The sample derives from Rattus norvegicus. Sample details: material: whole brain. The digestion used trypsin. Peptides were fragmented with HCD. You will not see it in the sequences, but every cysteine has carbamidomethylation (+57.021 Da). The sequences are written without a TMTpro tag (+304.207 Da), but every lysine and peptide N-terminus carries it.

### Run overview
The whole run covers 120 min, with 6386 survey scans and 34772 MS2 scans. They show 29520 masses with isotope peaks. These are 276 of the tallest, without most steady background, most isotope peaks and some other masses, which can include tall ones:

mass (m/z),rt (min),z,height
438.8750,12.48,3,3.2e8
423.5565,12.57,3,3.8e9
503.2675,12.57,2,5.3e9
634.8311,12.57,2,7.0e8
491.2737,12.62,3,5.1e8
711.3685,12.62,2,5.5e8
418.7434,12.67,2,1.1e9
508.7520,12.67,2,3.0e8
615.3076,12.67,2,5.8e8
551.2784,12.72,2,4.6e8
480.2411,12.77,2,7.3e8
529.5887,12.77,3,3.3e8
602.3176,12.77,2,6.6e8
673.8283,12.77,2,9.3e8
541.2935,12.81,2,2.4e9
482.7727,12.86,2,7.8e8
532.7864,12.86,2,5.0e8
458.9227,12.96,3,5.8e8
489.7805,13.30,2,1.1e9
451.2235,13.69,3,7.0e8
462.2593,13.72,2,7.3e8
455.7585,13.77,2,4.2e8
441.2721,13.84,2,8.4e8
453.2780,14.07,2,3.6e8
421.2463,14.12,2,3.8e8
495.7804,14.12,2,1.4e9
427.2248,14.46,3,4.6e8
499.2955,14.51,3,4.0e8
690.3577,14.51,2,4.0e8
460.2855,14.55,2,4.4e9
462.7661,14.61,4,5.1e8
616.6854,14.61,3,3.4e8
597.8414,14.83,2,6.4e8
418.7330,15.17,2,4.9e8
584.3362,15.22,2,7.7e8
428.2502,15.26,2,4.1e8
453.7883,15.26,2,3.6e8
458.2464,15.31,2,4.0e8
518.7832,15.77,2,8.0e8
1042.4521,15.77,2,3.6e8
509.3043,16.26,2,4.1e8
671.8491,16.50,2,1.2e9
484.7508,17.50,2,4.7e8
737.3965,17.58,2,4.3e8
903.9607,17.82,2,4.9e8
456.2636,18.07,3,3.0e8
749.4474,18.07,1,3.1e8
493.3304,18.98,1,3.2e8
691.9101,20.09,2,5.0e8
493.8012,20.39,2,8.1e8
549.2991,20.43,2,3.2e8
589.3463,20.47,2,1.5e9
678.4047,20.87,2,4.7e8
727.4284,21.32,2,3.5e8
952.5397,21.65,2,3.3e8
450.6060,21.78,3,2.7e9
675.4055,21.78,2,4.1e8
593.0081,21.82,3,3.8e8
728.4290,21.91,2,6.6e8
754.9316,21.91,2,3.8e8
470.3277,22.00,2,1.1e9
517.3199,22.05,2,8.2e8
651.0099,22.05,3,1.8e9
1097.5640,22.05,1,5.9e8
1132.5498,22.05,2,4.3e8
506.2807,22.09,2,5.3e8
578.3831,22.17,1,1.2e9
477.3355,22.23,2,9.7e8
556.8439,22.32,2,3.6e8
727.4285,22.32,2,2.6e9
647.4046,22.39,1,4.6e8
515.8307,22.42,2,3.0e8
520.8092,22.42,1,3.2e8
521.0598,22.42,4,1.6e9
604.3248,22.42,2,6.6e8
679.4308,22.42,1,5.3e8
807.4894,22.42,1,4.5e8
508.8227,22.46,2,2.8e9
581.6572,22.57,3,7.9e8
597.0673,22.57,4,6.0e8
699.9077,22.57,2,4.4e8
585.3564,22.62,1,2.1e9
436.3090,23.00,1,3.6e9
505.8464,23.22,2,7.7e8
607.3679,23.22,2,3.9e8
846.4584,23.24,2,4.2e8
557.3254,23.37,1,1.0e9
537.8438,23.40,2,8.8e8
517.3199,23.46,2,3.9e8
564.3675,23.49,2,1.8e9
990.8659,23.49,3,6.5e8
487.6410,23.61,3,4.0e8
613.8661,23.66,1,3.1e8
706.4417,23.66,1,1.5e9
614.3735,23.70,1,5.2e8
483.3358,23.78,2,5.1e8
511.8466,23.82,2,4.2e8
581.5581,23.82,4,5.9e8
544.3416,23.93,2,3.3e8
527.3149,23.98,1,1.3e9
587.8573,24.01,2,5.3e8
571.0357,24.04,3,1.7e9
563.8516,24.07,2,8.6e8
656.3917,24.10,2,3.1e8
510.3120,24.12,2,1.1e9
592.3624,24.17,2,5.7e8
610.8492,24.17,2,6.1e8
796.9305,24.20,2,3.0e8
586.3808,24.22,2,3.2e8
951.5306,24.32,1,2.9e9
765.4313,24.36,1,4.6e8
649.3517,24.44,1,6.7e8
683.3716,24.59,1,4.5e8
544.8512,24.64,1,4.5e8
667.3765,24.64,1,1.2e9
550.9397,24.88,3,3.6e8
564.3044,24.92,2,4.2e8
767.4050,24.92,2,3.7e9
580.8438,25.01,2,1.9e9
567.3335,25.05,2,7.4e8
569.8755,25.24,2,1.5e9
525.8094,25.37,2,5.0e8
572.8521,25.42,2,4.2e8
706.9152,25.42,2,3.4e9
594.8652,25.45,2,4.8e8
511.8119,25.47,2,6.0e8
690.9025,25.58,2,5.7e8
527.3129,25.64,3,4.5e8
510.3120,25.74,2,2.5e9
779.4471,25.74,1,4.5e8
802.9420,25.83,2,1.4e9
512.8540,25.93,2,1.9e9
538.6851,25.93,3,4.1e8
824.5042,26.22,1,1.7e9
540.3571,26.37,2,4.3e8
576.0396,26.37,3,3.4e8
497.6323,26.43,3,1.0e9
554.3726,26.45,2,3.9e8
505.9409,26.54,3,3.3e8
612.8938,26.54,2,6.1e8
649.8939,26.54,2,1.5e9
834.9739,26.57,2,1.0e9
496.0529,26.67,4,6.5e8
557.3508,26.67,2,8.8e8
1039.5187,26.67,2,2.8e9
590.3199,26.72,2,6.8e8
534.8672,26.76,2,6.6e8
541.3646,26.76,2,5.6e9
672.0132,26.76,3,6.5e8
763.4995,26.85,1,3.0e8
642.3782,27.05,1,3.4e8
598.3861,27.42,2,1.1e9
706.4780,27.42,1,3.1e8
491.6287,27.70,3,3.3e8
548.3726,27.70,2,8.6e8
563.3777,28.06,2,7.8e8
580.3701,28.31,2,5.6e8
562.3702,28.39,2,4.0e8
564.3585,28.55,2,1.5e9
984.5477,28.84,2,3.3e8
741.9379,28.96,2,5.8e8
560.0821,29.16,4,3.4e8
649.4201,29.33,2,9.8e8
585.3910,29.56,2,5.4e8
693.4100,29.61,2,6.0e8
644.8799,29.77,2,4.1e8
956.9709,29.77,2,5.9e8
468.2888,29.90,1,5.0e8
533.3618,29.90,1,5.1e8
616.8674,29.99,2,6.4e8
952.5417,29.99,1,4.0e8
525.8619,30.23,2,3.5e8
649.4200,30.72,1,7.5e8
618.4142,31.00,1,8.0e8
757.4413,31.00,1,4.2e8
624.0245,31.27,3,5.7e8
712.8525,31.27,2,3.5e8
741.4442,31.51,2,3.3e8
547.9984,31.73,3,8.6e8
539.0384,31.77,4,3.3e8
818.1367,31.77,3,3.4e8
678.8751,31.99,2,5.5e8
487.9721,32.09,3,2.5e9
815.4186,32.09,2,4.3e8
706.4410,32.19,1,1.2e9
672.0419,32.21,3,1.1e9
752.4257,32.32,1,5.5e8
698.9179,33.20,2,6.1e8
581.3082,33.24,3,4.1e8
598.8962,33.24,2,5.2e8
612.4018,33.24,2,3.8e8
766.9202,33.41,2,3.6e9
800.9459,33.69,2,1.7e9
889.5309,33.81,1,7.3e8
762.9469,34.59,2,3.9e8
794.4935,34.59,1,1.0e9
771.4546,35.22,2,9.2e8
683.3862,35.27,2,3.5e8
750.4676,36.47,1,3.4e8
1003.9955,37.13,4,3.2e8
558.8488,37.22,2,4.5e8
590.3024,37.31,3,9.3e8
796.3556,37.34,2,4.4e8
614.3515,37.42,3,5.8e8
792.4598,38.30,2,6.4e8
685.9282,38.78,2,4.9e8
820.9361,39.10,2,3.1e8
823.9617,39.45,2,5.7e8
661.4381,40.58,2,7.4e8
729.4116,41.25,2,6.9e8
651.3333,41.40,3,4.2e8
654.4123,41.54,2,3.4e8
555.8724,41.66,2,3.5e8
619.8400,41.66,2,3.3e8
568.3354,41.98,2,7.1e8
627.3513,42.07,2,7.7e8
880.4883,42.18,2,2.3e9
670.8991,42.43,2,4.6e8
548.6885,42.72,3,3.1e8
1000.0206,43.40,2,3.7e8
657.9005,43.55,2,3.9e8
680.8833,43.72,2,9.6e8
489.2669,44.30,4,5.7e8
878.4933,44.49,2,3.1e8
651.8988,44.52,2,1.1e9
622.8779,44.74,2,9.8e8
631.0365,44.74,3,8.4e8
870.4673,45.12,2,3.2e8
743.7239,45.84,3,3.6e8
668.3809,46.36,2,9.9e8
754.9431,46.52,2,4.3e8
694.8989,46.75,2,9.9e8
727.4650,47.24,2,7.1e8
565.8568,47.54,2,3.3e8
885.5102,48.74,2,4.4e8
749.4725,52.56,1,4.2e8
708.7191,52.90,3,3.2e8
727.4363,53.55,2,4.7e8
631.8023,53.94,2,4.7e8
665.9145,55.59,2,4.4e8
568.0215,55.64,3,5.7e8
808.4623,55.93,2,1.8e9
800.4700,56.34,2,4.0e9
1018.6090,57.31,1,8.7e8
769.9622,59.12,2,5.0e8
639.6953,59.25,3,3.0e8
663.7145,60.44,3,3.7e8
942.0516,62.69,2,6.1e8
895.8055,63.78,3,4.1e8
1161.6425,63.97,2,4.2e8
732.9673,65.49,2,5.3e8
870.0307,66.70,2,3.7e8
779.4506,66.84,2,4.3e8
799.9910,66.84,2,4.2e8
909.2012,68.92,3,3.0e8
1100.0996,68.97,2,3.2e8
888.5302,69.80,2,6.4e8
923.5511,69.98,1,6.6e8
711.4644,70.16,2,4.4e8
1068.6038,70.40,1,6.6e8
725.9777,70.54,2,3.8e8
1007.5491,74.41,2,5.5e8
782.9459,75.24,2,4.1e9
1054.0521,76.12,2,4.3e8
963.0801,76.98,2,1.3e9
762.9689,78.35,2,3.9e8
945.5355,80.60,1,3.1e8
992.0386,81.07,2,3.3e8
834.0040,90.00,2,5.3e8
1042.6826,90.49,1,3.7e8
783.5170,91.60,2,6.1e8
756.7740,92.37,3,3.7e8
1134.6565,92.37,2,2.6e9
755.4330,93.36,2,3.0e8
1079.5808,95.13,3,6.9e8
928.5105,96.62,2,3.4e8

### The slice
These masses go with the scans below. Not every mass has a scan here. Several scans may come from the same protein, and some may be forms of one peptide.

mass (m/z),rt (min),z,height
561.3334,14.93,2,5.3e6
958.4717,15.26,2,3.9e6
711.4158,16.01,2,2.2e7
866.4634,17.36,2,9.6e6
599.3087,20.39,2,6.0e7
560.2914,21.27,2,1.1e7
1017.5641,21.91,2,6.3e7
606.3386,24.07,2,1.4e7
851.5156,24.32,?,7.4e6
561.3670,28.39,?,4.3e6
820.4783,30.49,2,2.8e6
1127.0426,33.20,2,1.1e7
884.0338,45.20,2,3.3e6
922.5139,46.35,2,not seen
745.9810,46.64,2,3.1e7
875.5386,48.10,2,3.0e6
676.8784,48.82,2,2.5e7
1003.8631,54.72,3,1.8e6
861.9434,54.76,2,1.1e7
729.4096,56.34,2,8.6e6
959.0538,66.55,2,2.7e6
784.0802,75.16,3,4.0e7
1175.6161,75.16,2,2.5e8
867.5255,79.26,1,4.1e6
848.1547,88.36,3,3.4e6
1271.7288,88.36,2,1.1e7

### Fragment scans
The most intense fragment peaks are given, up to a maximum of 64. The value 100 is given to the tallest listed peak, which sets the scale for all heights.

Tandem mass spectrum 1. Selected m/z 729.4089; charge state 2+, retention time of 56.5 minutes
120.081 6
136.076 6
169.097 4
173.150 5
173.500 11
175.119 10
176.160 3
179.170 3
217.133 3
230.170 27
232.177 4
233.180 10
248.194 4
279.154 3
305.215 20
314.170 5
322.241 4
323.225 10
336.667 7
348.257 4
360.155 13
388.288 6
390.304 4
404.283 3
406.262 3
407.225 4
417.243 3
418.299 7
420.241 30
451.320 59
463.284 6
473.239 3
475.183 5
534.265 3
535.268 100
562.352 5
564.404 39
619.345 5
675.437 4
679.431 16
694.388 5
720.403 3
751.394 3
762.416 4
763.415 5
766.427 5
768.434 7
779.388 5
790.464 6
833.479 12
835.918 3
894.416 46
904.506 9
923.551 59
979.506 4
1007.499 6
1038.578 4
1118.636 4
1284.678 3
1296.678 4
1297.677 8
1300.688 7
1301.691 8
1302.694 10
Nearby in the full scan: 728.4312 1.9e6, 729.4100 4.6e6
Candidate: DDPFDIK
Reliability: probable, 95%
Competing matches: none close
Source protein: Nonsense-mediated mRNA decay factor SMG8 (Smg8, D3ZQ80)
Peak assignments: 451.320 y1; 564.404 y2; 679.431 y3; 923.551 y5; 1038.578 y6; 420.241 b1; 535.268 b2; 779.388 b4; 894.416 b5; 1007.499 b6; 751.394 a4; 979.506 a6; 720.403 precursor-H2O^2+; 360.155 int. DPF; 473.239 int. PFDI; 475.183 int. DPFD; 120.081 imm(F); 305.215 tag ion
Probable co-eluting peptide: IGSLDNITHVPGGGNK, charge 3, m/z 729.75; its peaks: 562.352 b3; 675.437 b4; 790.464 b5; 833.479 y6; 904.506 b6; 1118.636 b8

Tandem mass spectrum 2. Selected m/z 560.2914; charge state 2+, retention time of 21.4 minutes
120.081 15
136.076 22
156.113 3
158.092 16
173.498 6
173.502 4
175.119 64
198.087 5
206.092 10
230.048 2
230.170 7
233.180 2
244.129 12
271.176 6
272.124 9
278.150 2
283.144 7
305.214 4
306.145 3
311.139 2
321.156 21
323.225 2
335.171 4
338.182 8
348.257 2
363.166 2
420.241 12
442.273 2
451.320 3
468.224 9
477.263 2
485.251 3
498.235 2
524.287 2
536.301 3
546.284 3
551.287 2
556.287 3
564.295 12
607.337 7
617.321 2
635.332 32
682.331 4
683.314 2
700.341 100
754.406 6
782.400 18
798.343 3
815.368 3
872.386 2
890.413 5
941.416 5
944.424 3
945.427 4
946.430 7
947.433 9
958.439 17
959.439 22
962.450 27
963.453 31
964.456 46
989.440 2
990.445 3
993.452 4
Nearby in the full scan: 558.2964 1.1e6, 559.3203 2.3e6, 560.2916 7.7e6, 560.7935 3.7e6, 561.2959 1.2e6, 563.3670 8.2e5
Candidate: DGSAFYR
Reliability: secure, 99%
Competing matches: none close
Source protein: Tectonin beta-propeller repeat-containing protein 1 (Tecpr1, Q3ZBA0)
Peak assignments: 175.119 y1; 338.182 y2; 485.251 y3; 556.287 y4; 700.341 y6; 420.241 b1; 477.263 b2; 564.295 b3; 635.332 b4; 782.400 b5; 158.092 y1-NH3; 321.156 y2-NH3; 468.224 y3-NH3; 682.331 y6-H2O; 683.314 y6-NH3; 546.284 b3-H2O; 617.321 b4-H2O; 536.301 a3; 607.337 a4; 754.406 a5; 551.287 precursor-H2O^2+; 283.144 int. FY-CO; 306.145 int. SAF; 311.139 int. FY; 363.166 int. GSAF; 120.081 imm(F); 136.076 imm(Y); 305.214 tag ion

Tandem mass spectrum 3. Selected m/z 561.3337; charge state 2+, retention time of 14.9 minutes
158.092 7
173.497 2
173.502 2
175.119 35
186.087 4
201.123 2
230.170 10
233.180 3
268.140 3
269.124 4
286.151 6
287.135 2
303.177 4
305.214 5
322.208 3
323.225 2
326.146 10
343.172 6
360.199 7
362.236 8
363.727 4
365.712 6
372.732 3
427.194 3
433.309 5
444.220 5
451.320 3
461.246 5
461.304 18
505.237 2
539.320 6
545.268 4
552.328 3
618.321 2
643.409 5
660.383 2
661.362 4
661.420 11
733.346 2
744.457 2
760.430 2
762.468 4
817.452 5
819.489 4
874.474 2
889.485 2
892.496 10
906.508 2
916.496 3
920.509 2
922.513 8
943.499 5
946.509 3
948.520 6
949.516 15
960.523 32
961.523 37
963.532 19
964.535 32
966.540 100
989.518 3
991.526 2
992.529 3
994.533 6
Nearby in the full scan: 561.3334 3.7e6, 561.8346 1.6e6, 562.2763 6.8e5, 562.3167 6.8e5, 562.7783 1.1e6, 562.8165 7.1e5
Candidate: GVVTTGQR
Reliability: secure, 99%
Competing matches: none close
Source protein: Prostaglandin F2 receptor negative regulator (Ptgfrn, Q62786)
Peak assignments: 175.119 y1; 303.177 y2; 360.199 y3; 461.246 y4; 661.362 y6; 760.430 y7; 362.236 b1; 461.304 b2; 661.420 b4; 762.468 b5; 819.489 b6; 158.092 y1-NH3; 286.151 y2-NH3; 343.172 y3-NH3; 444.220 y4-NH3; 545.268 y5-NH3; 643.409 b4-H2O; 744.457 b5-H2O; 433.309 a2; 552.328 precursor-H2O^2+; 269.124 int. TGQ-H2O; 287.135 int. TGQ; 305.214 tag ion

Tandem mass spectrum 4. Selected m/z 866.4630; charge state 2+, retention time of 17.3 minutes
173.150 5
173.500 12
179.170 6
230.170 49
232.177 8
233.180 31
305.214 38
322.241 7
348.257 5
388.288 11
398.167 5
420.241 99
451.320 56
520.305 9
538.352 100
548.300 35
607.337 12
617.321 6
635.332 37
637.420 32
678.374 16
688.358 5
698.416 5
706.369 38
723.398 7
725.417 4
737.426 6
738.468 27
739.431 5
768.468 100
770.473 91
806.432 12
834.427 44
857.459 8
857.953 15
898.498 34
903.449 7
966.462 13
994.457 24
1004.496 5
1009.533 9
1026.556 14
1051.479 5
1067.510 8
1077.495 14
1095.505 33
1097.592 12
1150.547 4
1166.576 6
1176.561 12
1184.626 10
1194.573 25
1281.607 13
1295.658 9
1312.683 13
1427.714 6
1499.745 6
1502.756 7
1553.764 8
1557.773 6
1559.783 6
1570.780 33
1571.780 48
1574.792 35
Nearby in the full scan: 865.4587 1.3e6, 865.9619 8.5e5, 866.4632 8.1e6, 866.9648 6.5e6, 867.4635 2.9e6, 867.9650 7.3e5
Candidate: DQSAQCTVSK
Reliability: secure, 99%
Competing matches: none close
Source protein: E3 ubiquitin-protein ligase HUWE1 (Huwe1, P51593)
Peak assignments: 451.320 y1; 538.352 y2; 637.420 y3; 738.468 y4; 898.498 y5; 1026.556 y6; 1097.592 y7; 1184.626 y8; 1312.683 y9; 420.241 b1; 548.300 b2; 635.332 b3; 706.369 b4; 834.427 b5; 994.457 b6; 1095.505 b7; 1194.573 b8; 1281.607 b9; 1009.533 y6-NH3; 1295.658 y9-NH3; 617.321 b3-H2O; 688.358 b4-H2O; 1077.495 b7-H2O; 1176.561 b8-H2O; 520.305 a2; 607.337 a3; 678.374 a4; 806.432 a5; 966.462 a6; 1067.510 a7; 1166.576 a8; 857.459 precursor-H2O^2+; 857.953 precursor-NH3^2+; 305.214 tag ion

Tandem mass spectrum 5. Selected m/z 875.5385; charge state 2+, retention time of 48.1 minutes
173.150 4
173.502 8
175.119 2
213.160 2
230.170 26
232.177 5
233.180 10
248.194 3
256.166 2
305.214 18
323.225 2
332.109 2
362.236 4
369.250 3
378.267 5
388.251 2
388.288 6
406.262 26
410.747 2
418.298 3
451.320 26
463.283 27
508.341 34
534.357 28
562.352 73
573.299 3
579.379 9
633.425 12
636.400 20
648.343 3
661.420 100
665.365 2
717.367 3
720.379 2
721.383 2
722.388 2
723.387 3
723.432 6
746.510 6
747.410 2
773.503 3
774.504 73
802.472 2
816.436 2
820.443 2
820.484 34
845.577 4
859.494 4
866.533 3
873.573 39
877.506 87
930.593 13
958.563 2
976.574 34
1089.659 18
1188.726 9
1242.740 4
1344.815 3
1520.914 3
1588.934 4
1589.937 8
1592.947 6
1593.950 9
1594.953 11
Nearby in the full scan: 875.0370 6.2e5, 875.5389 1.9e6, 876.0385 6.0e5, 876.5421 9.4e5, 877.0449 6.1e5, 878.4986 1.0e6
Candidate: TGVVIVGPSGAGK
Reliability: secure, 99%
Competing matches: none close
Source protein: Cytoplasmic dynein 2 heavy chain 1 (Dync2h1, Q9JJ79)
Peak assignments: 451.320 y1; 508.341 y2; 579.379 y3; 636.400 y4; 723.432 y5; 820.484 y6; 410.747 y6^2+; 877.506 y7; 976.574 y8; 1089.659 y9; 1188.726 y10; 1344.815 y12; 406.262 b1; 463.283 b2; 562.352 b3; 661.420 b4; 774.504 b5; 873.573 b6; 930.593 b7; 1242.740 b11; 802.472 y6-H2O; 859.494 y7-H2O; 958.563 y8-H2O; 378.267 a1; 534.357 a3; 633.425 a4; 746.510 a5; 845.577 a6; 866.533 precursor-H2O^2+; 213.160 int. VI; 256.166 int. GVV; 369.250 int. GVVI; 305.214 tag ion

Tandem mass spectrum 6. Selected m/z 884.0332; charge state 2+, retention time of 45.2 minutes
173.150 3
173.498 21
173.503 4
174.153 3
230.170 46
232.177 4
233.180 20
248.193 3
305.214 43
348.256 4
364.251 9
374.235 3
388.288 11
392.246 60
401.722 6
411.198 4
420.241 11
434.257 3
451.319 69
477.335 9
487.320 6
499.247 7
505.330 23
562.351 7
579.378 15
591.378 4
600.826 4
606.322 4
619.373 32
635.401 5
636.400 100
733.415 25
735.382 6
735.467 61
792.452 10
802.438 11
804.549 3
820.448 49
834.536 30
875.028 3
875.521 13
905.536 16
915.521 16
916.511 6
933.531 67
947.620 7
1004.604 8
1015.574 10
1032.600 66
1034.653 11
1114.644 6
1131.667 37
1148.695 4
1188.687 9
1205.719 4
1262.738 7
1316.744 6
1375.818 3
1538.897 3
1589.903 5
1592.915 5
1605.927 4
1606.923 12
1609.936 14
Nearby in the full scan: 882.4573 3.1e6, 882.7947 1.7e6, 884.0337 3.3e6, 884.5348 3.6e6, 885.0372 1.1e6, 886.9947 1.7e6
Candidate: SINNSLVVGQK
Reliability: secure, 99%
Competing matches: none close
Source protein: Protein-glutamine gamma-glutamyltransferase 2 (Tgm2, Q9WVJ6)
Peak assignments: 451.319 y1; 579.378 y2; 636.400 y3; 735.467 y4; 834.536 y5; 947.620 y6; 1034.653 y7; 1148.695 y8; 1262.738 y9; 1375.818 y10; 392.246 b1; 505.330 b2; 619.373 b3; 733.415 b4; 820.448 b5; 933.531 b6; 1032.600 b7; 1131.667 b8; 1188.687 b9; 1316.744 b10; 562.351 y2-NH3; 487.320 b2-H2O; 802.438 b5-H2O; 915.521 b6-H2O; 916.511 b6-NH3; 1015.574 b7-NH3; 1114.644 b8-NH3; 364.251 a1; 477.335 a2; 591.378 a3; 792.452 a5; 905.536 a6; 1004.604 a7; 875.028 precursor-H2O^2+; 875.521 precursor-NH3^2+; 305.214 tag ion

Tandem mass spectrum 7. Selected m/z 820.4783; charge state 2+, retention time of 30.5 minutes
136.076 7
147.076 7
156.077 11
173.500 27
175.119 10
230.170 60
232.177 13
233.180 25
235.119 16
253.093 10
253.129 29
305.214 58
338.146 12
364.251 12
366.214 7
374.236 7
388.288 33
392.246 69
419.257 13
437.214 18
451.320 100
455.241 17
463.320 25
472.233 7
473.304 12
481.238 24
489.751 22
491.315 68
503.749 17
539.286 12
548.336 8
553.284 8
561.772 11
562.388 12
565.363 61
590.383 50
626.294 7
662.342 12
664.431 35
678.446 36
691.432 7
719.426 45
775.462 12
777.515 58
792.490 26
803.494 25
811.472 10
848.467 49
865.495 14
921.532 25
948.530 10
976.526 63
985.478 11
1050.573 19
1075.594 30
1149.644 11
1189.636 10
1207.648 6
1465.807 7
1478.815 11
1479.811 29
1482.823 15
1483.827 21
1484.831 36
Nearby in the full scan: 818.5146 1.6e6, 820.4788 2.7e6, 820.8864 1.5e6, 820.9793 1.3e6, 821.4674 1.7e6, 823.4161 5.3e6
Candidate: SVVEEQVNK
Reliability: secure, 99%
Competing matches: none close
Source protein: Cullin-7 (Cul7, D3ZEF4)
Peak assignments: 451.320 y1; 565.363 y2; 664.431 y3; 792.490 y4; 921.532 y5; 1050.573 y6; 1149.644 y7; 392.246 b1; 491.315 b2; 590.383 b3; 719.426 b4; 848.467 b5; 976.526 b6; 1075.594 b7; 1189.636 b8; 548.336 y2-NH3; 775.462 y4-NH3; 473.304 b2-H2O; 364.251 a1; 463.320 a2; 562.388 a3; 691.432 a4; 948.530 a6; 811.472 precursor-H2O^2+; 305.214 tag ion

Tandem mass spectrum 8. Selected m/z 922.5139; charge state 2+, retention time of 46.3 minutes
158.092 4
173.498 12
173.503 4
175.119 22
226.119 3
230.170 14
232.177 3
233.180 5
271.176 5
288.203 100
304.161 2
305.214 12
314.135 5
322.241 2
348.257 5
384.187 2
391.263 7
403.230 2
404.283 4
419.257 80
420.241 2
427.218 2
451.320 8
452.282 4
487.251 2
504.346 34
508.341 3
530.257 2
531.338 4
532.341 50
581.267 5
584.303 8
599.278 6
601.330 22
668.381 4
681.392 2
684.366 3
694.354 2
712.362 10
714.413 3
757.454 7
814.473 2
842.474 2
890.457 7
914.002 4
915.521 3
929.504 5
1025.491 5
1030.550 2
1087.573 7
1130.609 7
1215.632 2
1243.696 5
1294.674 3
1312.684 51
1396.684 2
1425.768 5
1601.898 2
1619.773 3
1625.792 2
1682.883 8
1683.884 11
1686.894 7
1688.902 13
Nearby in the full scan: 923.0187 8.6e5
Candidate: NIPQGTSQIPTDLR
Reliability: secure, 99%
Competing matches: none close
Source protein: Guanylate cyclase soluble subunit alpha-2 (Gucy1a2, Q9WVI4)
Peak assignments: 175.119 y1; 288.203 y2; 403.230 y3; 601.330 y5; 714.413 y6; 842.474 y7; 929.504 y8; 1030.550 y9; 1087.573 y10; 1215.632 y11; 1312.684 y12; 1425.768 y13; 419.257 b1; 532.341 b2; 757.454 b4; 814.473 b5; 915.521 b6; 1130.609 b8; 1243.696 b9; 158.092 y1-NH3; 271.176 y2-NH3; 487.251 y4-NH3; 584.303 y5-NH3; 1294.674 y12-H2O; 391.263 a1; 504.346 a2; 914.002 precursor-NH3^2+; 226.119 int. PQ; 314.135 int. PTD; 384.187 int. PQGT; 427.218 int. IPTD; 599.278 int. PQGTSQ; 305.214 tag ion

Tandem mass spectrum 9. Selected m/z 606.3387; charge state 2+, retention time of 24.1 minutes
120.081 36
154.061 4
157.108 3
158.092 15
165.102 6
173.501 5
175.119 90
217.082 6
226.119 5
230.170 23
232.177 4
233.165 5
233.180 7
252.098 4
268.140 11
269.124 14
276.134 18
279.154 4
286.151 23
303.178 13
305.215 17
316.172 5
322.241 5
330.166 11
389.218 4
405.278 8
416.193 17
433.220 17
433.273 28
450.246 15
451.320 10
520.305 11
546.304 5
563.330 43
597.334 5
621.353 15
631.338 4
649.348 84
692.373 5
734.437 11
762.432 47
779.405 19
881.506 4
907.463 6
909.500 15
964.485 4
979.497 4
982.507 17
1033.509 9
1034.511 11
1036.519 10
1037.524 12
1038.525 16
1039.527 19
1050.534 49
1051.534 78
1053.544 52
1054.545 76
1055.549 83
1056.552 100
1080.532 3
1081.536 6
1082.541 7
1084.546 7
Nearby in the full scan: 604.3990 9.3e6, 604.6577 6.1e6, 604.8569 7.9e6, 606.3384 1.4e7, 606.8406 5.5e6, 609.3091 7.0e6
Candidate: QSEIFQR
Reliability: secure, 99%
Competing matches: none close
Source protein: Phosphoinositide phospholipase C (Plch2, A0A8I6GLE1)
Peak assignments: 175.119 y1; 303.178 y2; 450.246 y3; 563.330 y4; 692.373 y5; 779.405 y6; 433.273 b1; 520.305 b2; 649.348 b3; 762.432 b4; 909.500 b5; 157.108 y1-H2O; 158.092 y1-NH3; 286.151 y2-NH3; 433.220 y3-NH3; 546.304 y4-NH3; 631.338 b3-H2O; 405.278 a1; 621.353 a3; 734.437 a4; 881.506 a5; 597.334 precursor-H2O^2+; 330.166 int. SEI; 389.218 int. IFQ; 120.081 imm(F); 305.215 tag ion

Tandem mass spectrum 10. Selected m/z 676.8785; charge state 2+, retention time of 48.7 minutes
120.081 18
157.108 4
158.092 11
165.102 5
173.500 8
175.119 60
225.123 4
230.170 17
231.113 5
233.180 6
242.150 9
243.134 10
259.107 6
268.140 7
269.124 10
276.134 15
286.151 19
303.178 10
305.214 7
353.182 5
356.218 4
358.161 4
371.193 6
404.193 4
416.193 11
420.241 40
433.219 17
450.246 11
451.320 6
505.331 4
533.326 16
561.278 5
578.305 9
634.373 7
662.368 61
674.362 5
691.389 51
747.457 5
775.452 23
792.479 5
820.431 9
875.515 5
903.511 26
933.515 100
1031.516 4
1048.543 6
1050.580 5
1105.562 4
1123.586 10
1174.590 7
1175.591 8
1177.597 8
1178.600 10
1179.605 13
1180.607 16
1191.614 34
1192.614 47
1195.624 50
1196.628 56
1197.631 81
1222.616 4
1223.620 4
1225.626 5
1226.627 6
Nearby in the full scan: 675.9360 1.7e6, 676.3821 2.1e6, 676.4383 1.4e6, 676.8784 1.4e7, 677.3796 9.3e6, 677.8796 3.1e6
Candidate: DIELQFQR
Reliability: secure, 99%
Competing matches: none close
Source protein: TIAM Rac1 associated GEF 2 (Tiam2, D3ZMS5)
Peak assignments: 175.119 y1; 303.178 y2; 450.246 y3; 578.305 y4; 691.389 y5; 820.431 y6; 933.515 y7; 420.241 b1; 533.326 b2; 662.368 b3; 775.452 b4; 903.511 b5; 1050.580 b6; 157.108 y1-H2O; 158.092 y1-NH3; 286.151 y2-NH3; 433.219 y3-NH3; 561.278 y4-NH3; 674.362 y5-NH3; 505.331 a2; 634.373 a3; 747.457 a4; 875.515 a5; 225.123 int. IE-H2O; 242.150 int. LQ; 243.134 int. IE; 276.134 int. QF; 353.182 int. ELQ-H2O; 356.218 int. IEL; 371.193 int. ELQ; 404.193 int. QFQ; 120.081 imm(F); 305.214 tag ion

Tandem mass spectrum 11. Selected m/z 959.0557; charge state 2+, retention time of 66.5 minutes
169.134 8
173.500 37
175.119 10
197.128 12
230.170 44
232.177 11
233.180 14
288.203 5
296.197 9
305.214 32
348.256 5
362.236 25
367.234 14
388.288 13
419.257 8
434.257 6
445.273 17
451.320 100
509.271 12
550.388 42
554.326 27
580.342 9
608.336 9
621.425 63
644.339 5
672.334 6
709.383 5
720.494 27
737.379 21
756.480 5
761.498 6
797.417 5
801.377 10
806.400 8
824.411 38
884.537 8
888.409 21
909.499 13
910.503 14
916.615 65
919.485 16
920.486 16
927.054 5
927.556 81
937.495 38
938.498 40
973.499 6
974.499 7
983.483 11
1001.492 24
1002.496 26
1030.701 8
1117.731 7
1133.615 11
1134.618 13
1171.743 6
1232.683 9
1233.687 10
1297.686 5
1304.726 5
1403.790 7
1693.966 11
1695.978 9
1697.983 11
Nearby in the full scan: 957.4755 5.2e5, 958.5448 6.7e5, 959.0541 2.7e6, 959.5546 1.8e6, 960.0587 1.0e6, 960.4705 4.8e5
Candidate: GM(+15.99)YESLPVVAVK
Reliability: secure, 99%
Competing matches: none close
Source protein: Alpha-1-inhibitor 3 (A1i3, P14046)
Peak assignments: 451.320 y1; 550.388 y2; 621.425 y3; 720.494 y4; 916.615 y6; 362.236 b1; 509.271 b2; 672.334 b3; 801.377 b4; 888.409 b5; 1001.492 b6; 445.273 b2-CH4SO; 608.336 b3-CH4SO; 737.379 b4-CH4SO; 824.411 b5-CH4SO; 937.495 b6-CH4SO; 983.483 b6-H2O; 1133.615 b8-CH4SO; 1232.683 b9-CH4SO; 644.339 a3; 973.499 a6; 927.054 precursor-CH4SO^2+; 296.197 int. PVV; 367.234 int. PVVA; 305.214 tag ion; 938.498 b6-CH4SO M+1; 974.499 a6 M+1; 1002.496 b6 M+1; 1134.618 b8-CH4SO M+1; 1233.687 b9-CH4SO M+1

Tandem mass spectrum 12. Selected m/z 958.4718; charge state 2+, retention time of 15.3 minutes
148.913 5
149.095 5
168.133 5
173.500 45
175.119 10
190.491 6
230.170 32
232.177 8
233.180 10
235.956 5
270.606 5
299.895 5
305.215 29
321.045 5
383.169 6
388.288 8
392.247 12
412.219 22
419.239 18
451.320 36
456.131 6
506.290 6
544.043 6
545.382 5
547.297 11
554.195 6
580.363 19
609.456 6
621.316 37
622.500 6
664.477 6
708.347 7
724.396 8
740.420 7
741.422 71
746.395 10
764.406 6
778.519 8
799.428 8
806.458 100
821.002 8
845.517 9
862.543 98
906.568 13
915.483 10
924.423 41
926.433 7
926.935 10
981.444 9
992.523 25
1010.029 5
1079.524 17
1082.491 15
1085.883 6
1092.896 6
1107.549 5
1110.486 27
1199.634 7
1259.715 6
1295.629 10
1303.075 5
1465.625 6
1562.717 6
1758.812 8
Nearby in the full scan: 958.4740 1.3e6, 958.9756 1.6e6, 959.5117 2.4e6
Candidate: SNDSTDGEPEEK
Reliability: secure, 99%
Competing matches: none close
Source protein: B-TFIID TATA-box binding protein associated factor 1 (Btaf1, F1LW16)
Peak assignments: 451.320 y1; 580.363 y2; 806.458 y4; 992.523 y6; 1107.549 y7; 1295.629 y9; 392.247 b1; 506.290 b2; 621.316 b3; 708.347 b4; 924.423 b6; 981.444 b7; 1110.486 b8; 1465.625 b11; 1082.491 a8; 305.215 tag ion

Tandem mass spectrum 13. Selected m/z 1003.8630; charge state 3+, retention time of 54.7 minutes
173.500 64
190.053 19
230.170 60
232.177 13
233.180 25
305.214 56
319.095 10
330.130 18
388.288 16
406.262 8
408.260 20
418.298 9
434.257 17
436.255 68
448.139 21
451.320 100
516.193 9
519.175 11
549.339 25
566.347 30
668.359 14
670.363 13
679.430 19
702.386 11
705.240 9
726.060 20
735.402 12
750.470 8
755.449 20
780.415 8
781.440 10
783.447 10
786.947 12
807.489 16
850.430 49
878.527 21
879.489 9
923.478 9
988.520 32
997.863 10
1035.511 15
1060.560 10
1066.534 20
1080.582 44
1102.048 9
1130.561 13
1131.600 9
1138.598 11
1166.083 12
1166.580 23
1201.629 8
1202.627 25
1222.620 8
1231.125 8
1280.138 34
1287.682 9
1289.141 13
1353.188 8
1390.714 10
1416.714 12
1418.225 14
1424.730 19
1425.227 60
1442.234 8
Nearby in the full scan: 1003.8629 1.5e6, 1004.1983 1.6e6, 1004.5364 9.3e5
Candidate: MLGEDGQVIRPSQESAEAGALDK
Reliability: secure, 99%
Competing matches: none close
Source protein: Cullin-7 (Cul7, D3ZEF4)
Peak assignments: 451.320 y1; 566.347 y2; 679.430 y3; 750.470 y4; 807.489 y5; 878.527 y6; 1080.582 y18^2+; 1202.627 y20^2+; 1231.125 y21^2+; 436.255 b1; 549.339 b2; 735.402 b4; 850.430 b5; 1035.511 b7; 702.386 b10^2+; 1066.534 b17^2+; 1102.048 b18^2+; 1130.561 b19^2+; 1166.083 b20^2+; 1222.620 b21^2+; 1280.138 b22^2+; 408.260 a1; 997.863 precursor-H2O^3+; 305.214 tag ion; 1166.580 b20^2+ M+1

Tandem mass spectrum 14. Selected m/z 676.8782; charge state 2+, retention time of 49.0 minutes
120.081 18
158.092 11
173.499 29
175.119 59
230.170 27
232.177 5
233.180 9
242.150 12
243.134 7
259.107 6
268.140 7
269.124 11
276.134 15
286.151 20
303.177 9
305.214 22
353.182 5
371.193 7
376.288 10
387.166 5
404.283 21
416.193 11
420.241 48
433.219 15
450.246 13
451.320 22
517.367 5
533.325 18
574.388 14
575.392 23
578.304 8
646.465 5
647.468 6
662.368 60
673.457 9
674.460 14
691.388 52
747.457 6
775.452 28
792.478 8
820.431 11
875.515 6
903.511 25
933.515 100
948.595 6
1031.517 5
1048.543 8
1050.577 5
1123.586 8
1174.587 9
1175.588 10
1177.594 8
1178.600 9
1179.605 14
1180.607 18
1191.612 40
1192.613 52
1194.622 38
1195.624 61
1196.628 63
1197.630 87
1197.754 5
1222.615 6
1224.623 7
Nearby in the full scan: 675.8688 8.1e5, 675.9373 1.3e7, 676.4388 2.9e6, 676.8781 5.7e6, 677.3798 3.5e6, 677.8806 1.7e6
The same precursor as scan 10 and at about the same time. Recurring here: that scan's b6, y1, y2, y3, y4, y5, y6 and y7.
Candidate: DIELQFQR
Reliability: secure, 99%
Competing matches: none close
Source protein: TIAM Rac1 associated GEF 2 (Tiam2, D3ZMS5)
Peak assignments: 175.119 y1; 303.177 y2; 450.246 y3; 578.304 y4; 691.388 y5; 820.431 y6; 933.515 y7; 420.241 b1; 533.325 b2; 662.368 b3; 775.452 b4; 903.511 b5; 1050.577 b6; 158.092 y1-NH3; 286.151 y2-NH3; 433.219 y3-NH3; 747.457 a4; 875.515 a5; 353.182 int. ELQ-H2O; 371.193 int. ELQ; 120.081 imm(F); 305.214 tag ion

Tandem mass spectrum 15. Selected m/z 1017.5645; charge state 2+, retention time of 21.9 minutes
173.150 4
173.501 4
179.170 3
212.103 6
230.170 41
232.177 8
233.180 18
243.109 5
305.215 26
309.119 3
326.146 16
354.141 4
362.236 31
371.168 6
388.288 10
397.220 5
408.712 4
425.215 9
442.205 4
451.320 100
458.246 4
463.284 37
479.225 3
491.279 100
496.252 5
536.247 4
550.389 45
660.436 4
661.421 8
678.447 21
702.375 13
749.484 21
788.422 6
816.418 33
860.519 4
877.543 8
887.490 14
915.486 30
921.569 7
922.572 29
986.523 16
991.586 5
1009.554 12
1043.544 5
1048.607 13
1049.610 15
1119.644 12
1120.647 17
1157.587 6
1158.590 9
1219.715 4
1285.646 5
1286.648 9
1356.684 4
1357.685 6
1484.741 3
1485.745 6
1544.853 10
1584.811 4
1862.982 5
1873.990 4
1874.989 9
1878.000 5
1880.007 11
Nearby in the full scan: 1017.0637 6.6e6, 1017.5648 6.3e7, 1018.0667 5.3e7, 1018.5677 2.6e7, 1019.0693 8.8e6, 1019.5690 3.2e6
Candidate: GEPNNVAGNQAQVK
Reliability: secure, 99%
Competing matches: none close
Source protein: Peptidyl-prolyl cis-trans isomerase FKBP4 (Fkbp4, Q9QVC8)
Peak assignments: 451.320 y1; 550.389 y2; 678.447 y3; 749.484 y4; 877.543 y5; 991.586 y6; 1048.607 y7; 1119.644 y8; 362.236 b1; 491.279 b2; 702.375 b4; 816.418 b5; 915.486 b6; 986.523 b7; 1043.544 b8; 1157.587 b9; 1285.646 b10; 1356.684 b11; 1484.741 b12; 660.436 y3-H2O; 661.421 y3-NH3; 860.519 y5-NH3; 463.284 a2; 788.422 a5; 887.490 a6; 212.103 int. PN; 243.109 int. NQ; 326.146 int. PNN; 371.168 int. AGNQ; 425.215 int. PNNV; 442.205 int. NQAQ; 496.252 int. PNNVA; 305.215 tag ion; 1049.610 y7 M+1; 1357.685 b11 M+1

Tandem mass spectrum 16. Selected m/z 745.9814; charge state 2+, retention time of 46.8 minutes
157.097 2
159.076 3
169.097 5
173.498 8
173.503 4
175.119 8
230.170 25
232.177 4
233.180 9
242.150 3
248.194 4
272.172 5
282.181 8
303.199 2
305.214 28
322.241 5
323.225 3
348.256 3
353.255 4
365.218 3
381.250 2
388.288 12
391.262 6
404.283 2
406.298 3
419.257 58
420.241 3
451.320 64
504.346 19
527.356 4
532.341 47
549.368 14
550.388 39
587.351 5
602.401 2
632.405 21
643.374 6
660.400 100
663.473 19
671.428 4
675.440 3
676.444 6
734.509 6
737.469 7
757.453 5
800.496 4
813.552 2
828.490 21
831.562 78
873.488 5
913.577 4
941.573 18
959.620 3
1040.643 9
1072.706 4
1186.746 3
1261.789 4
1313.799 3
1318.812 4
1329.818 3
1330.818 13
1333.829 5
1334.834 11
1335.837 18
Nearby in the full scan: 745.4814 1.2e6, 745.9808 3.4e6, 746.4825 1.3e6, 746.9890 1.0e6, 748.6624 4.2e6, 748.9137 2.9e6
Candidate: NLQPAIVK
Reliability: secure, 99%
Competing matches: none close
Source protein: Alpha-1-inhibitor 3 (A1i3, P14046) (or a close relative)
Peak assignments: 451.320 y1; 550.388 y2; 663.473 y3; 734.509 y4; 831.562 y5; 959.620 y6; 1072.706 y7; 419.257 b1; 532.341 b2; 660.400 b3; 757.453 b4; 828.490 b5; 941.573 b6; 1040.643 b7; 643.374 b3-NH3; 391.262 a1; 504.346 a2; 632.405 a3; 800.496 a5; 913.577 a6; 737.469 precursor-NH3^2+; 169.097 int. PA; 242.150 int. LQ; 282.181 int. PAI; 381.250 int. PAIV; 305.214 tag ion

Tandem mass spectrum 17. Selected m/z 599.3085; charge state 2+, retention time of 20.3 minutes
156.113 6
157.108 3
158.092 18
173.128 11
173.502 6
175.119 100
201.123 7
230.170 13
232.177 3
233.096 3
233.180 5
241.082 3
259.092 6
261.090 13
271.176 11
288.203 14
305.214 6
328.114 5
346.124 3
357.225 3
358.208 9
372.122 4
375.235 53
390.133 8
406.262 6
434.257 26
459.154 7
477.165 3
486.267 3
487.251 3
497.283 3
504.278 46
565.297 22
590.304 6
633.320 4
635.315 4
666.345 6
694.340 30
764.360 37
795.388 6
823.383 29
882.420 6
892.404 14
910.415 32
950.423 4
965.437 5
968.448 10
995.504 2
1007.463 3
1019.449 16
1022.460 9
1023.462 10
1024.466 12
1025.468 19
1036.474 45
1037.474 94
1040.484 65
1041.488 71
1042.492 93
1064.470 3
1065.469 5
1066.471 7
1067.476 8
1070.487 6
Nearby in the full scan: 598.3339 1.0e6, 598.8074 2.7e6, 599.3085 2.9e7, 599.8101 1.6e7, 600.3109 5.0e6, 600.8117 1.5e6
Candidate: EMEESIR
Reliability: secure, 99%
Competing matches: none close
Source protein: Glucosidase 2 subunit beta (Prkcsh, F7EM53)
Peak assignments: 175.119 y1; 288.203 y2; 375.235 y3; 504.278 y4; 633.320 y5; 764.360 y6; 434.257 b1; 565.297 b2; 694.340 b3; 823.383 b4; 910.415 b5; 157.108 y1-H2O; 158.092 y1-NH3; 271.176 y2-NH3; 357.225 y3-H2O; 358.208 y3-NH3; 486.267 y4-H2O; 487.251 y4-NH3; 892.404 b5-H2O; 406.262 a1; 666.345 a3; 795.388 a4; 882.420 a5; 590.304 precursor-H2O^2+; 173.128 int. SI-CO; 201.123 int. SI; 233.096 int. ME-CO; 241.082 int. EE-H2O; 259.092 int. EE; 261.090 int. ME; 328.114 int. EES-H2O; 346.124 int. EES; 372.122 int. MEE-H2O; 390.133 int. MEE; 477.165 int. MEES; 305.214 tag ion

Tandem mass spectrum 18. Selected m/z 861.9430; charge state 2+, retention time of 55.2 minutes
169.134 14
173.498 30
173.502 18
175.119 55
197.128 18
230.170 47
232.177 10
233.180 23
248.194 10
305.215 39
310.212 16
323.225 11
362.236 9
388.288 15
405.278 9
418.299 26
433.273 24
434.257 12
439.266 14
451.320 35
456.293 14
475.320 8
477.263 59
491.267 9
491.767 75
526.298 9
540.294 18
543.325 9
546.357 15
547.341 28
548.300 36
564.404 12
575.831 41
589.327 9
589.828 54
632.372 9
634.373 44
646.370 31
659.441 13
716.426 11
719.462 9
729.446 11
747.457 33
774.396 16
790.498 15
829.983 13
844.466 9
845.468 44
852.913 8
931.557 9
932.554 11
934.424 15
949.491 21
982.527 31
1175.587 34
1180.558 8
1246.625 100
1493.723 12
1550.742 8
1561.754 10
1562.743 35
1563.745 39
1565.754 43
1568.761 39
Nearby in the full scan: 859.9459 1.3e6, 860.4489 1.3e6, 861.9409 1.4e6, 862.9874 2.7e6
Candidate: GDAPECFVSPLAR
Reliability: secure, 99%
Competing matches: none close
Source protein: Monofunctional C1-tetrahydrofolate synthase, mitochondrial (Mthfd1l, B2GUZ3)
Peak assignments: 175.119 y1; 456.293 y4; 543.325 y5; 949.491 y8; 1175.587 y10; 1246.625 y11; 362.236 b1; 477.263 b2; 548.300 b3; 774.396 b5; 934.424 b6; 1180.558 b8; 439.266 y4-NH3; 526.298 y5-NH3; 305.215 tag ion

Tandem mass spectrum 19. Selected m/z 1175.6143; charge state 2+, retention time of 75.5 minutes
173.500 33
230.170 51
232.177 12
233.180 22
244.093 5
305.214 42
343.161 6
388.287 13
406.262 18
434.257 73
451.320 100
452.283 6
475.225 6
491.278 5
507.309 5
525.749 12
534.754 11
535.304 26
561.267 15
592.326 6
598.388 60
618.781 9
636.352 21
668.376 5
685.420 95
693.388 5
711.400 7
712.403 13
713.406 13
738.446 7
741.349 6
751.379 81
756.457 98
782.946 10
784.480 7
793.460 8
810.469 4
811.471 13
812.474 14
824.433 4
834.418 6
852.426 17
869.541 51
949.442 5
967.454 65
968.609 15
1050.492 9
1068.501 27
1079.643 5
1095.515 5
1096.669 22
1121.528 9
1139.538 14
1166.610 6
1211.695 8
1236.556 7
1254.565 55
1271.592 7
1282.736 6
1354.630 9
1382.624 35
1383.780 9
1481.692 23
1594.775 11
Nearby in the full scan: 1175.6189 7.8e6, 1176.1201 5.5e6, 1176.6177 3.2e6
Candidate: ETTDTDTADQVIASFK
Reliability: secure, 99%
Competing matches: none close
Source protein: Alpha-actinin-4 (Actn4, Q9QXQ0)
Peak assignments: 451.320 y1; 598.388 y2; 685.420 y3; 756.457 y4; 869.541 y5; 968.609 y6; 1096.669 y7; 1211.695 y8; 1282.736 y9; 1383.780 y10; 434.257 b1; 535.304 b2; 636.352 b3; 751.379 b4; 852.426 b5; 967.454 b6; 1068.501 b7; 1139.538 b8; 1254.565 b9; 1382.624 b10; 1481.692 b11; 1594.775 b12; 738.446 y4-H2O; 1079.643 y7-NH3; 834.418 b5-H2O; 949.442 b6-H2O; 1050.492 b7-H2O; 1121.528 b8-H2O; 1236.556 b9-H2O; 406.262 a1; 507.309 a2; 824.433 a5; 1354.630 a10; 1166.610 precursor-H2O^2+; 244.093 int. DQ; 343.161 int. DQV; 305.214 tag ion

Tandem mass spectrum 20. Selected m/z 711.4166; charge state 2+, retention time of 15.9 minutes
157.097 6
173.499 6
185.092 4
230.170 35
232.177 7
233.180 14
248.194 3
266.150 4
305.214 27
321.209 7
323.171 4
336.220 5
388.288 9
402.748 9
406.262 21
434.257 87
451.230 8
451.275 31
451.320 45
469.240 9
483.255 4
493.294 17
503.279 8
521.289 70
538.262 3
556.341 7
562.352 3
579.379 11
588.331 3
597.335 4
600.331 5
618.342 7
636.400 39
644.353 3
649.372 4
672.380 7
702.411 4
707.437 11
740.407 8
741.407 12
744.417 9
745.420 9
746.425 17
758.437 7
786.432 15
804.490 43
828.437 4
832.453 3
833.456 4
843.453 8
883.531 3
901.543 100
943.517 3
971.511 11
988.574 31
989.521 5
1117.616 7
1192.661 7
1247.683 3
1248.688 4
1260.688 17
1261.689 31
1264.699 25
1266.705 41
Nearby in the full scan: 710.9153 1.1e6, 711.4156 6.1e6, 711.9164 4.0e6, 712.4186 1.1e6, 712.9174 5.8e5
Candidate: ESPPAGQK
Reliability: secure, 99%
Competing matches: none close
Source protein: Rap1 GTPase-activating protein (Rap1gap, A0A8I5ZN32)
Peak assignments: 451.320 y1; 579.379 y2; 636.400 y3; 707.437 y4; 804.490 y5; 402.748 y5^2+; 901.543 y6; 451.275 y6^2+; 988.574 y7; 434.257 b1; 521.289 b2; 618.342 b3; 786.432 b5; 843.453 b6; 971.511 b7; 562.352 y2-NH3; 503.279 b2-H2O; 600.331 b3-H2O; 406.262 a1; 493.294 a2; 758.437 a5; 943.517 a7; 702.411 precursor-H2O^2+; 157.097 int. SP-CO; 185.092 int. SP; 266.150 int. PPA; 323.171 int. PPAG; 451.230 int. PPAGQ; 305.214 tag ion

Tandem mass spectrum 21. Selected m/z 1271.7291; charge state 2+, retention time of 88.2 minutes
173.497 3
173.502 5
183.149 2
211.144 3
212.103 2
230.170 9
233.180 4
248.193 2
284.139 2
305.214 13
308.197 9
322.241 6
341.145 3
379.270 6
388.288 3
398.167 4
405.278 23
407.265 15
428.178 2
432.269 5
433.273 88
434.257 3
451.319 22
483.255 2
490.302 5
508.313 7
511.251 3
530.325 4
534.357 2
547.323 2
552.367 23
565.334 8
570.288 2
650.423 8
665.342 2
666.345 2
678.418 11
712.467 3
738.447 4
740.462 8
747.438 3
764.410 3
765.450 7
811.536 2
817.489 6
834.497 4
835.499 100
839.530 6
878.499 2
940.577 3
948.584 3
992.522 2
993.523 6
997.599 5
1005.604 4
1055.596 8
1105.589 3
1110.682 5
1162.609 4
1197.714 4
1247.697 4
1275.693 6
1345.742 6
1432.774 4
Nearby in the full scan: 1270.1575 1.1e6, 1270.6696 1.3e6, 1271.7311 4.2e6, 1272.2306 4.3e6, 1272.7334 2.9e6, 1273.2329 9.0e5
Candidate: QPPLVTGISPNEGIPWTK
Reliability: secure, 99%
Competing matches: none close
Source protein: Exocyst complex component 2 (Exoc2, O54921)
Peak assignments: 451.319 y1; 552.367 y2; 738.447 y3; 835.499 y4; 948.584 y5; 1005.604 y6; 1345.742 y9; 1432.774 y10; 1055.596 y17^2+; 433.273 b1; 530.325 b2; 740.462 b4; 839.530 b5; 940.577 b6; 997.599 b7; 1110.682 b8; 1197.714 b9; 534.357 y2-H2O; 817.489 y4-H2O; 405.278 a1; 712.467 a4; 811.536 a5; 183.149 int. PL-CO; 211.144 int. PL; 212.103 int. PN; 284.139 int. PW; 308.197 int. PPL; 341.145 int. PNE; 398.167 int. PNEG; 407.265 int. PPLV; 428.178 int. SPNE; 508.313 int. PPLVT; 511.251 int. PNEGI; 565.334 int. PPLVTG; 305.214 tag ion

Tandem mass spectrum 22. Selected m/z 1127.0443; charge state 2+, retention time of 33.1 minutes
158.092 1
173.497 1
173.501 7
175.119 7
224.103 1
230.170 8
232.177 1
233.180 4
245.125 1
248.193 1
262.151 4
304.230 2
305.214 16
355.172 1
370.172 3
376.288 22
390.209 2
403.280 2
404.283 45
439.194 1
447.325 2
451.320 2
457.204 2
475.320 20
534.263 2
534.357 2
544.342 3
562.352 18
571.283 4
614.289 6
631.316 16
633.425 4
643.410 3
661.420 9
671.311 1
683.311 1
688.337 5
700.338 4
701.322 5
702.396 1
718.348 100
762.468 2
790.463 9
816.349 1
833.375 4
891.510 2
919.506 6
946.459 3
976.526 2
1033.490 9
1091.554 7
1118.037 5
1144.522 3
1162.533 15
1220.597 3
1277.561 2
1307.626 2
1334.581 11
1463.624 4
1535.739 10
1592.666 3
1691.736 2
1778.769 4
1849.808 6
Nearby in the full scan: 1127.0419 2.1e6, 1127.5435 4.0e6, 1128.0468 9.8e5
Candidate: VASVEEGDESLDSPGSQSR
Reliability: secure, 99%
Competing matches: none close
Source protein: Phosphoinositide phospholipase C (Plch2, A0A8I6GLE1)
Peak assignments: 175.119 y1; 262.151 y2; 390.209 y3; 534.263 y5; 631.316 y6; 718.348 y7; 833.375 y8; 946.459 y9; 1033.490 y10; 1162.533 y11; 1277.561 y12; 1334.581 y13; 1463.624 y14; 1592.666 y15; 1691.736 y16; 1778.769 y17; 1849.808 y18; 404.283 b1; 475.320 b2; 562.352 b3; 661.420 b4; 790.463 b5; 919.506 b6; 976.526 b7; 1091.554 b8; 1220.597 b9; 1307.626 b10; 1535.739 b12; 158.092 y1-NH3; 245.125 y2-NH3; 614.289 y6-NH3; 700.338 y7-H2O; 701.322 y7-NH3; 816.349 y8-NH3; 1144.522 y11-H2O; 544.342 b3-H2O; 643.410 b4-H2O; 376.288 a1; 447.325 a2; 534.357 a3; 633.425 a4; 762.468 a5; 891.510 a6; 1118.037 precursor-H2O^2+; 370.172 int. PGSQ; 457.204 int. PGSQS; 305.214 tag ion

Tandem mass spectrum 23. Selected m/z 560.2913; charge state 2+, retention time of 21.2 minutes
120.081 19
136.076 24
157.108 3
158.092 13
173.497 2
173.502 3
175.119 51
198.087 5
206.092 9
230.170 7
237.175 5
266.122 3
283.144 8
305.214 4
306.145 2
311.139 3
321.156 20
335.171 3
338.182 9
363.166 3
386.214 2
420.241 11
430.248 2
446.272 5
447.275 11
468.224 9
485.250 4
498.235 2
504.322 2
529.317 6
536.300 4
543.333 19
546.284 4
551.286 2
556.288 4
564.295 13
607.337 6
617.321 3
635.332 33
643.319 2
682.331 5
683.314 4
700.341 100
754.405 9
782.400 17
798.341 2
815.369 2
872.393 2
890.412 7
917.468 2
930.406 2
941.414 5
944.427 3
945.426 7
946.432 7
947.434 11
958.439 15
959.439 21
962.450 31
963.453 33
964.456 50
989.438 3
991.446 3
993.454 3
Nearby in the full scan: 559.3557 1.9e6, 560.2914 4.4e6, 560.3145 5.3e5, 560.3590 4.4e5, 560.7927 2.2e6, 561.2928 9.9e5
The same precursor as scan 2 and at about the same time. Recurring here: scan 2's b3, b4, b5, y1, y2, y3, y4 and y6.
Candidate: DGSAFYR
Reliability: secure, 99%
Competing matches: none close
Source protein: Tectonin beta-propeller repeat-containing protein 1 (Tecpr1, Q3ZBA0)
Peak assignments: 175.119 y1; 338.182 y2; 485.250 y3; 556.288 y4; 643.319 y5; 700.341 y6; 420.241 b1; 564.295 b3; 635.332 b4; 782.400 b5; 157.108 y1-H2O; 158.092 y1-NH3; 321.156 y2-NH3; 468.224 y3-NH3; 682.331 y6-H2O; 683.314 y6-NH3; 546.284 b3-H2O; 617.321 b4-H2O; 536.300 a3; 607.337 a4; 754.405 a5; 551.286 precursor-H2O^2+; 283.144 int. FY-CO; 306.145 int. SAF; 311.139 int. FY; 363.166 int. GSAF; 120.081 imm(F); 136.076 imm(Y); 305.214 tag ion

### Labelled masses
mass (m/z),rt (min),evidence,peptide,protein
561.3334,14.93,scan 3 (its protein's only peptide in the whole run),GVVTTGQR,Ptgfrn (rests on one peptide)
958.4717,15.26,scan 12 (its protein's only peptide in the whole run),SNDSTDGEPEEK,Btaf1 (rests on one peptide)
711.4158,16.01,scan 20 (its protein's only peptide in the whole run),ESPPAGQK,Rap1gap (rests on one peptide)
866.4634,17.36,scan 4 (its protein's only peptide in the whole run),DQSAQCTVSK,Huwe1 (rests on one peptide)
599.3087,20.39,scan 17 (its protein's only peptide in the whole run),EMEESIR,Prkcsh (rests on one peptide)
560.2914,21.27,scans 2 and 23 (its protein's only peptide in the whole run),DGSAFYR,Tecpr1 (rests on one peptide)
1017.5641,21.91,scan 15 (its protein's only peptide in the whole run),GEPNNVAGNQAQVK,Fkbp4 (rests on one peptide)
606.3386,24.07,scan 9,QSEIFQR,Plch2
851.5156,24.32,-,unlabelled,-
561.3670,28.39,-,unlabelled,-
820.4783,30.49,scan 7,SVVEEQVNK,Cul7
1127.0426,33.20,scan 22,VASVEEGDESLDSPGSQSR,Plch2
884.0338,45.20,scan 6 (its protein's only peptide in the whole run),SINNSLVVGQK,Tgm2 (rests on one peptide)
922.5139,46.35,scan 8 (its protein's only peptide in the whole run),NIPQGTSQIPTDLR,Gucy1a2 (rests on one peptide)
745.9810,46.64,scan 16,NLQPAIVK,A1i3 (or a close relative)
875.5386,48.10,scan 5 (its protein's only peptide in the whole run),TGVVIVGPSGAGK,Dync2h1 (rests on one peptide)
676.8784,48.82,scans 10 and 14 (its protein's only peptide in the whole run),DIELQFQR,Tiam2 (rests on one peptide)
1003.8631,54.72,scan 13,MLGEDGQVIRPSQESAEAGALDK,Cul7
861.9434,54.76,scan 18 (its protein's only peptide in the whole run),GDAPECFVSPLAR,Mthfd1l (rests on one peptide)
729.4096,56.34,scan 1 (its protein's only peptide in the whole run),DDPFDIK,Smg8 (rests on one peptide)
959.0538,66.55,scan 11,GM(+15.99)YESLPVVAVK,A1i3
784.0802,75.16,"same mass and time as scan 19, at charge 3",ETTDTDTADQVIASFK,Actn4
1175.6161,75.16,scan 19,ETTDTDTADQVIASFK,Actn4
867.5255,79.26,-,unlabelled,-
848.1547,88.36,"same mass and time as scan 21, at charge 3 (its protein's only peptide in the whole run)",QPPLVTGISPNEGIPWTK,Exoc2 (rests on one peptide)
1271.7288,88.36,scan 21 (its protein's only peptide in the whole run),QPPLVTGISPNEGIPWTK,Exoc2 (rests on one peptide)

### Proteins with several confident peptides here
- Scans 7 and 13: 2 peptides of Cullin-7 (Cul7, D3ZEF4). These scans cover residues 79-101 and 1126-1134 of its 1692 residues.
- Scans 9 and 22: 2 peptides of Phosphoinositide phospholipase C (Plch2, A0A8I6GLE1). These scans cover residues 247-253 and 743-761 of its 1570 residues.
- Scans 11 and 16: 2 peptides of Alpha-1-inhibitor 3 (A1i3, P14046). These scans cover residues 701-712 and 1444-1451 of its 1477 residues. 1 of the peptides could also come from a close relative.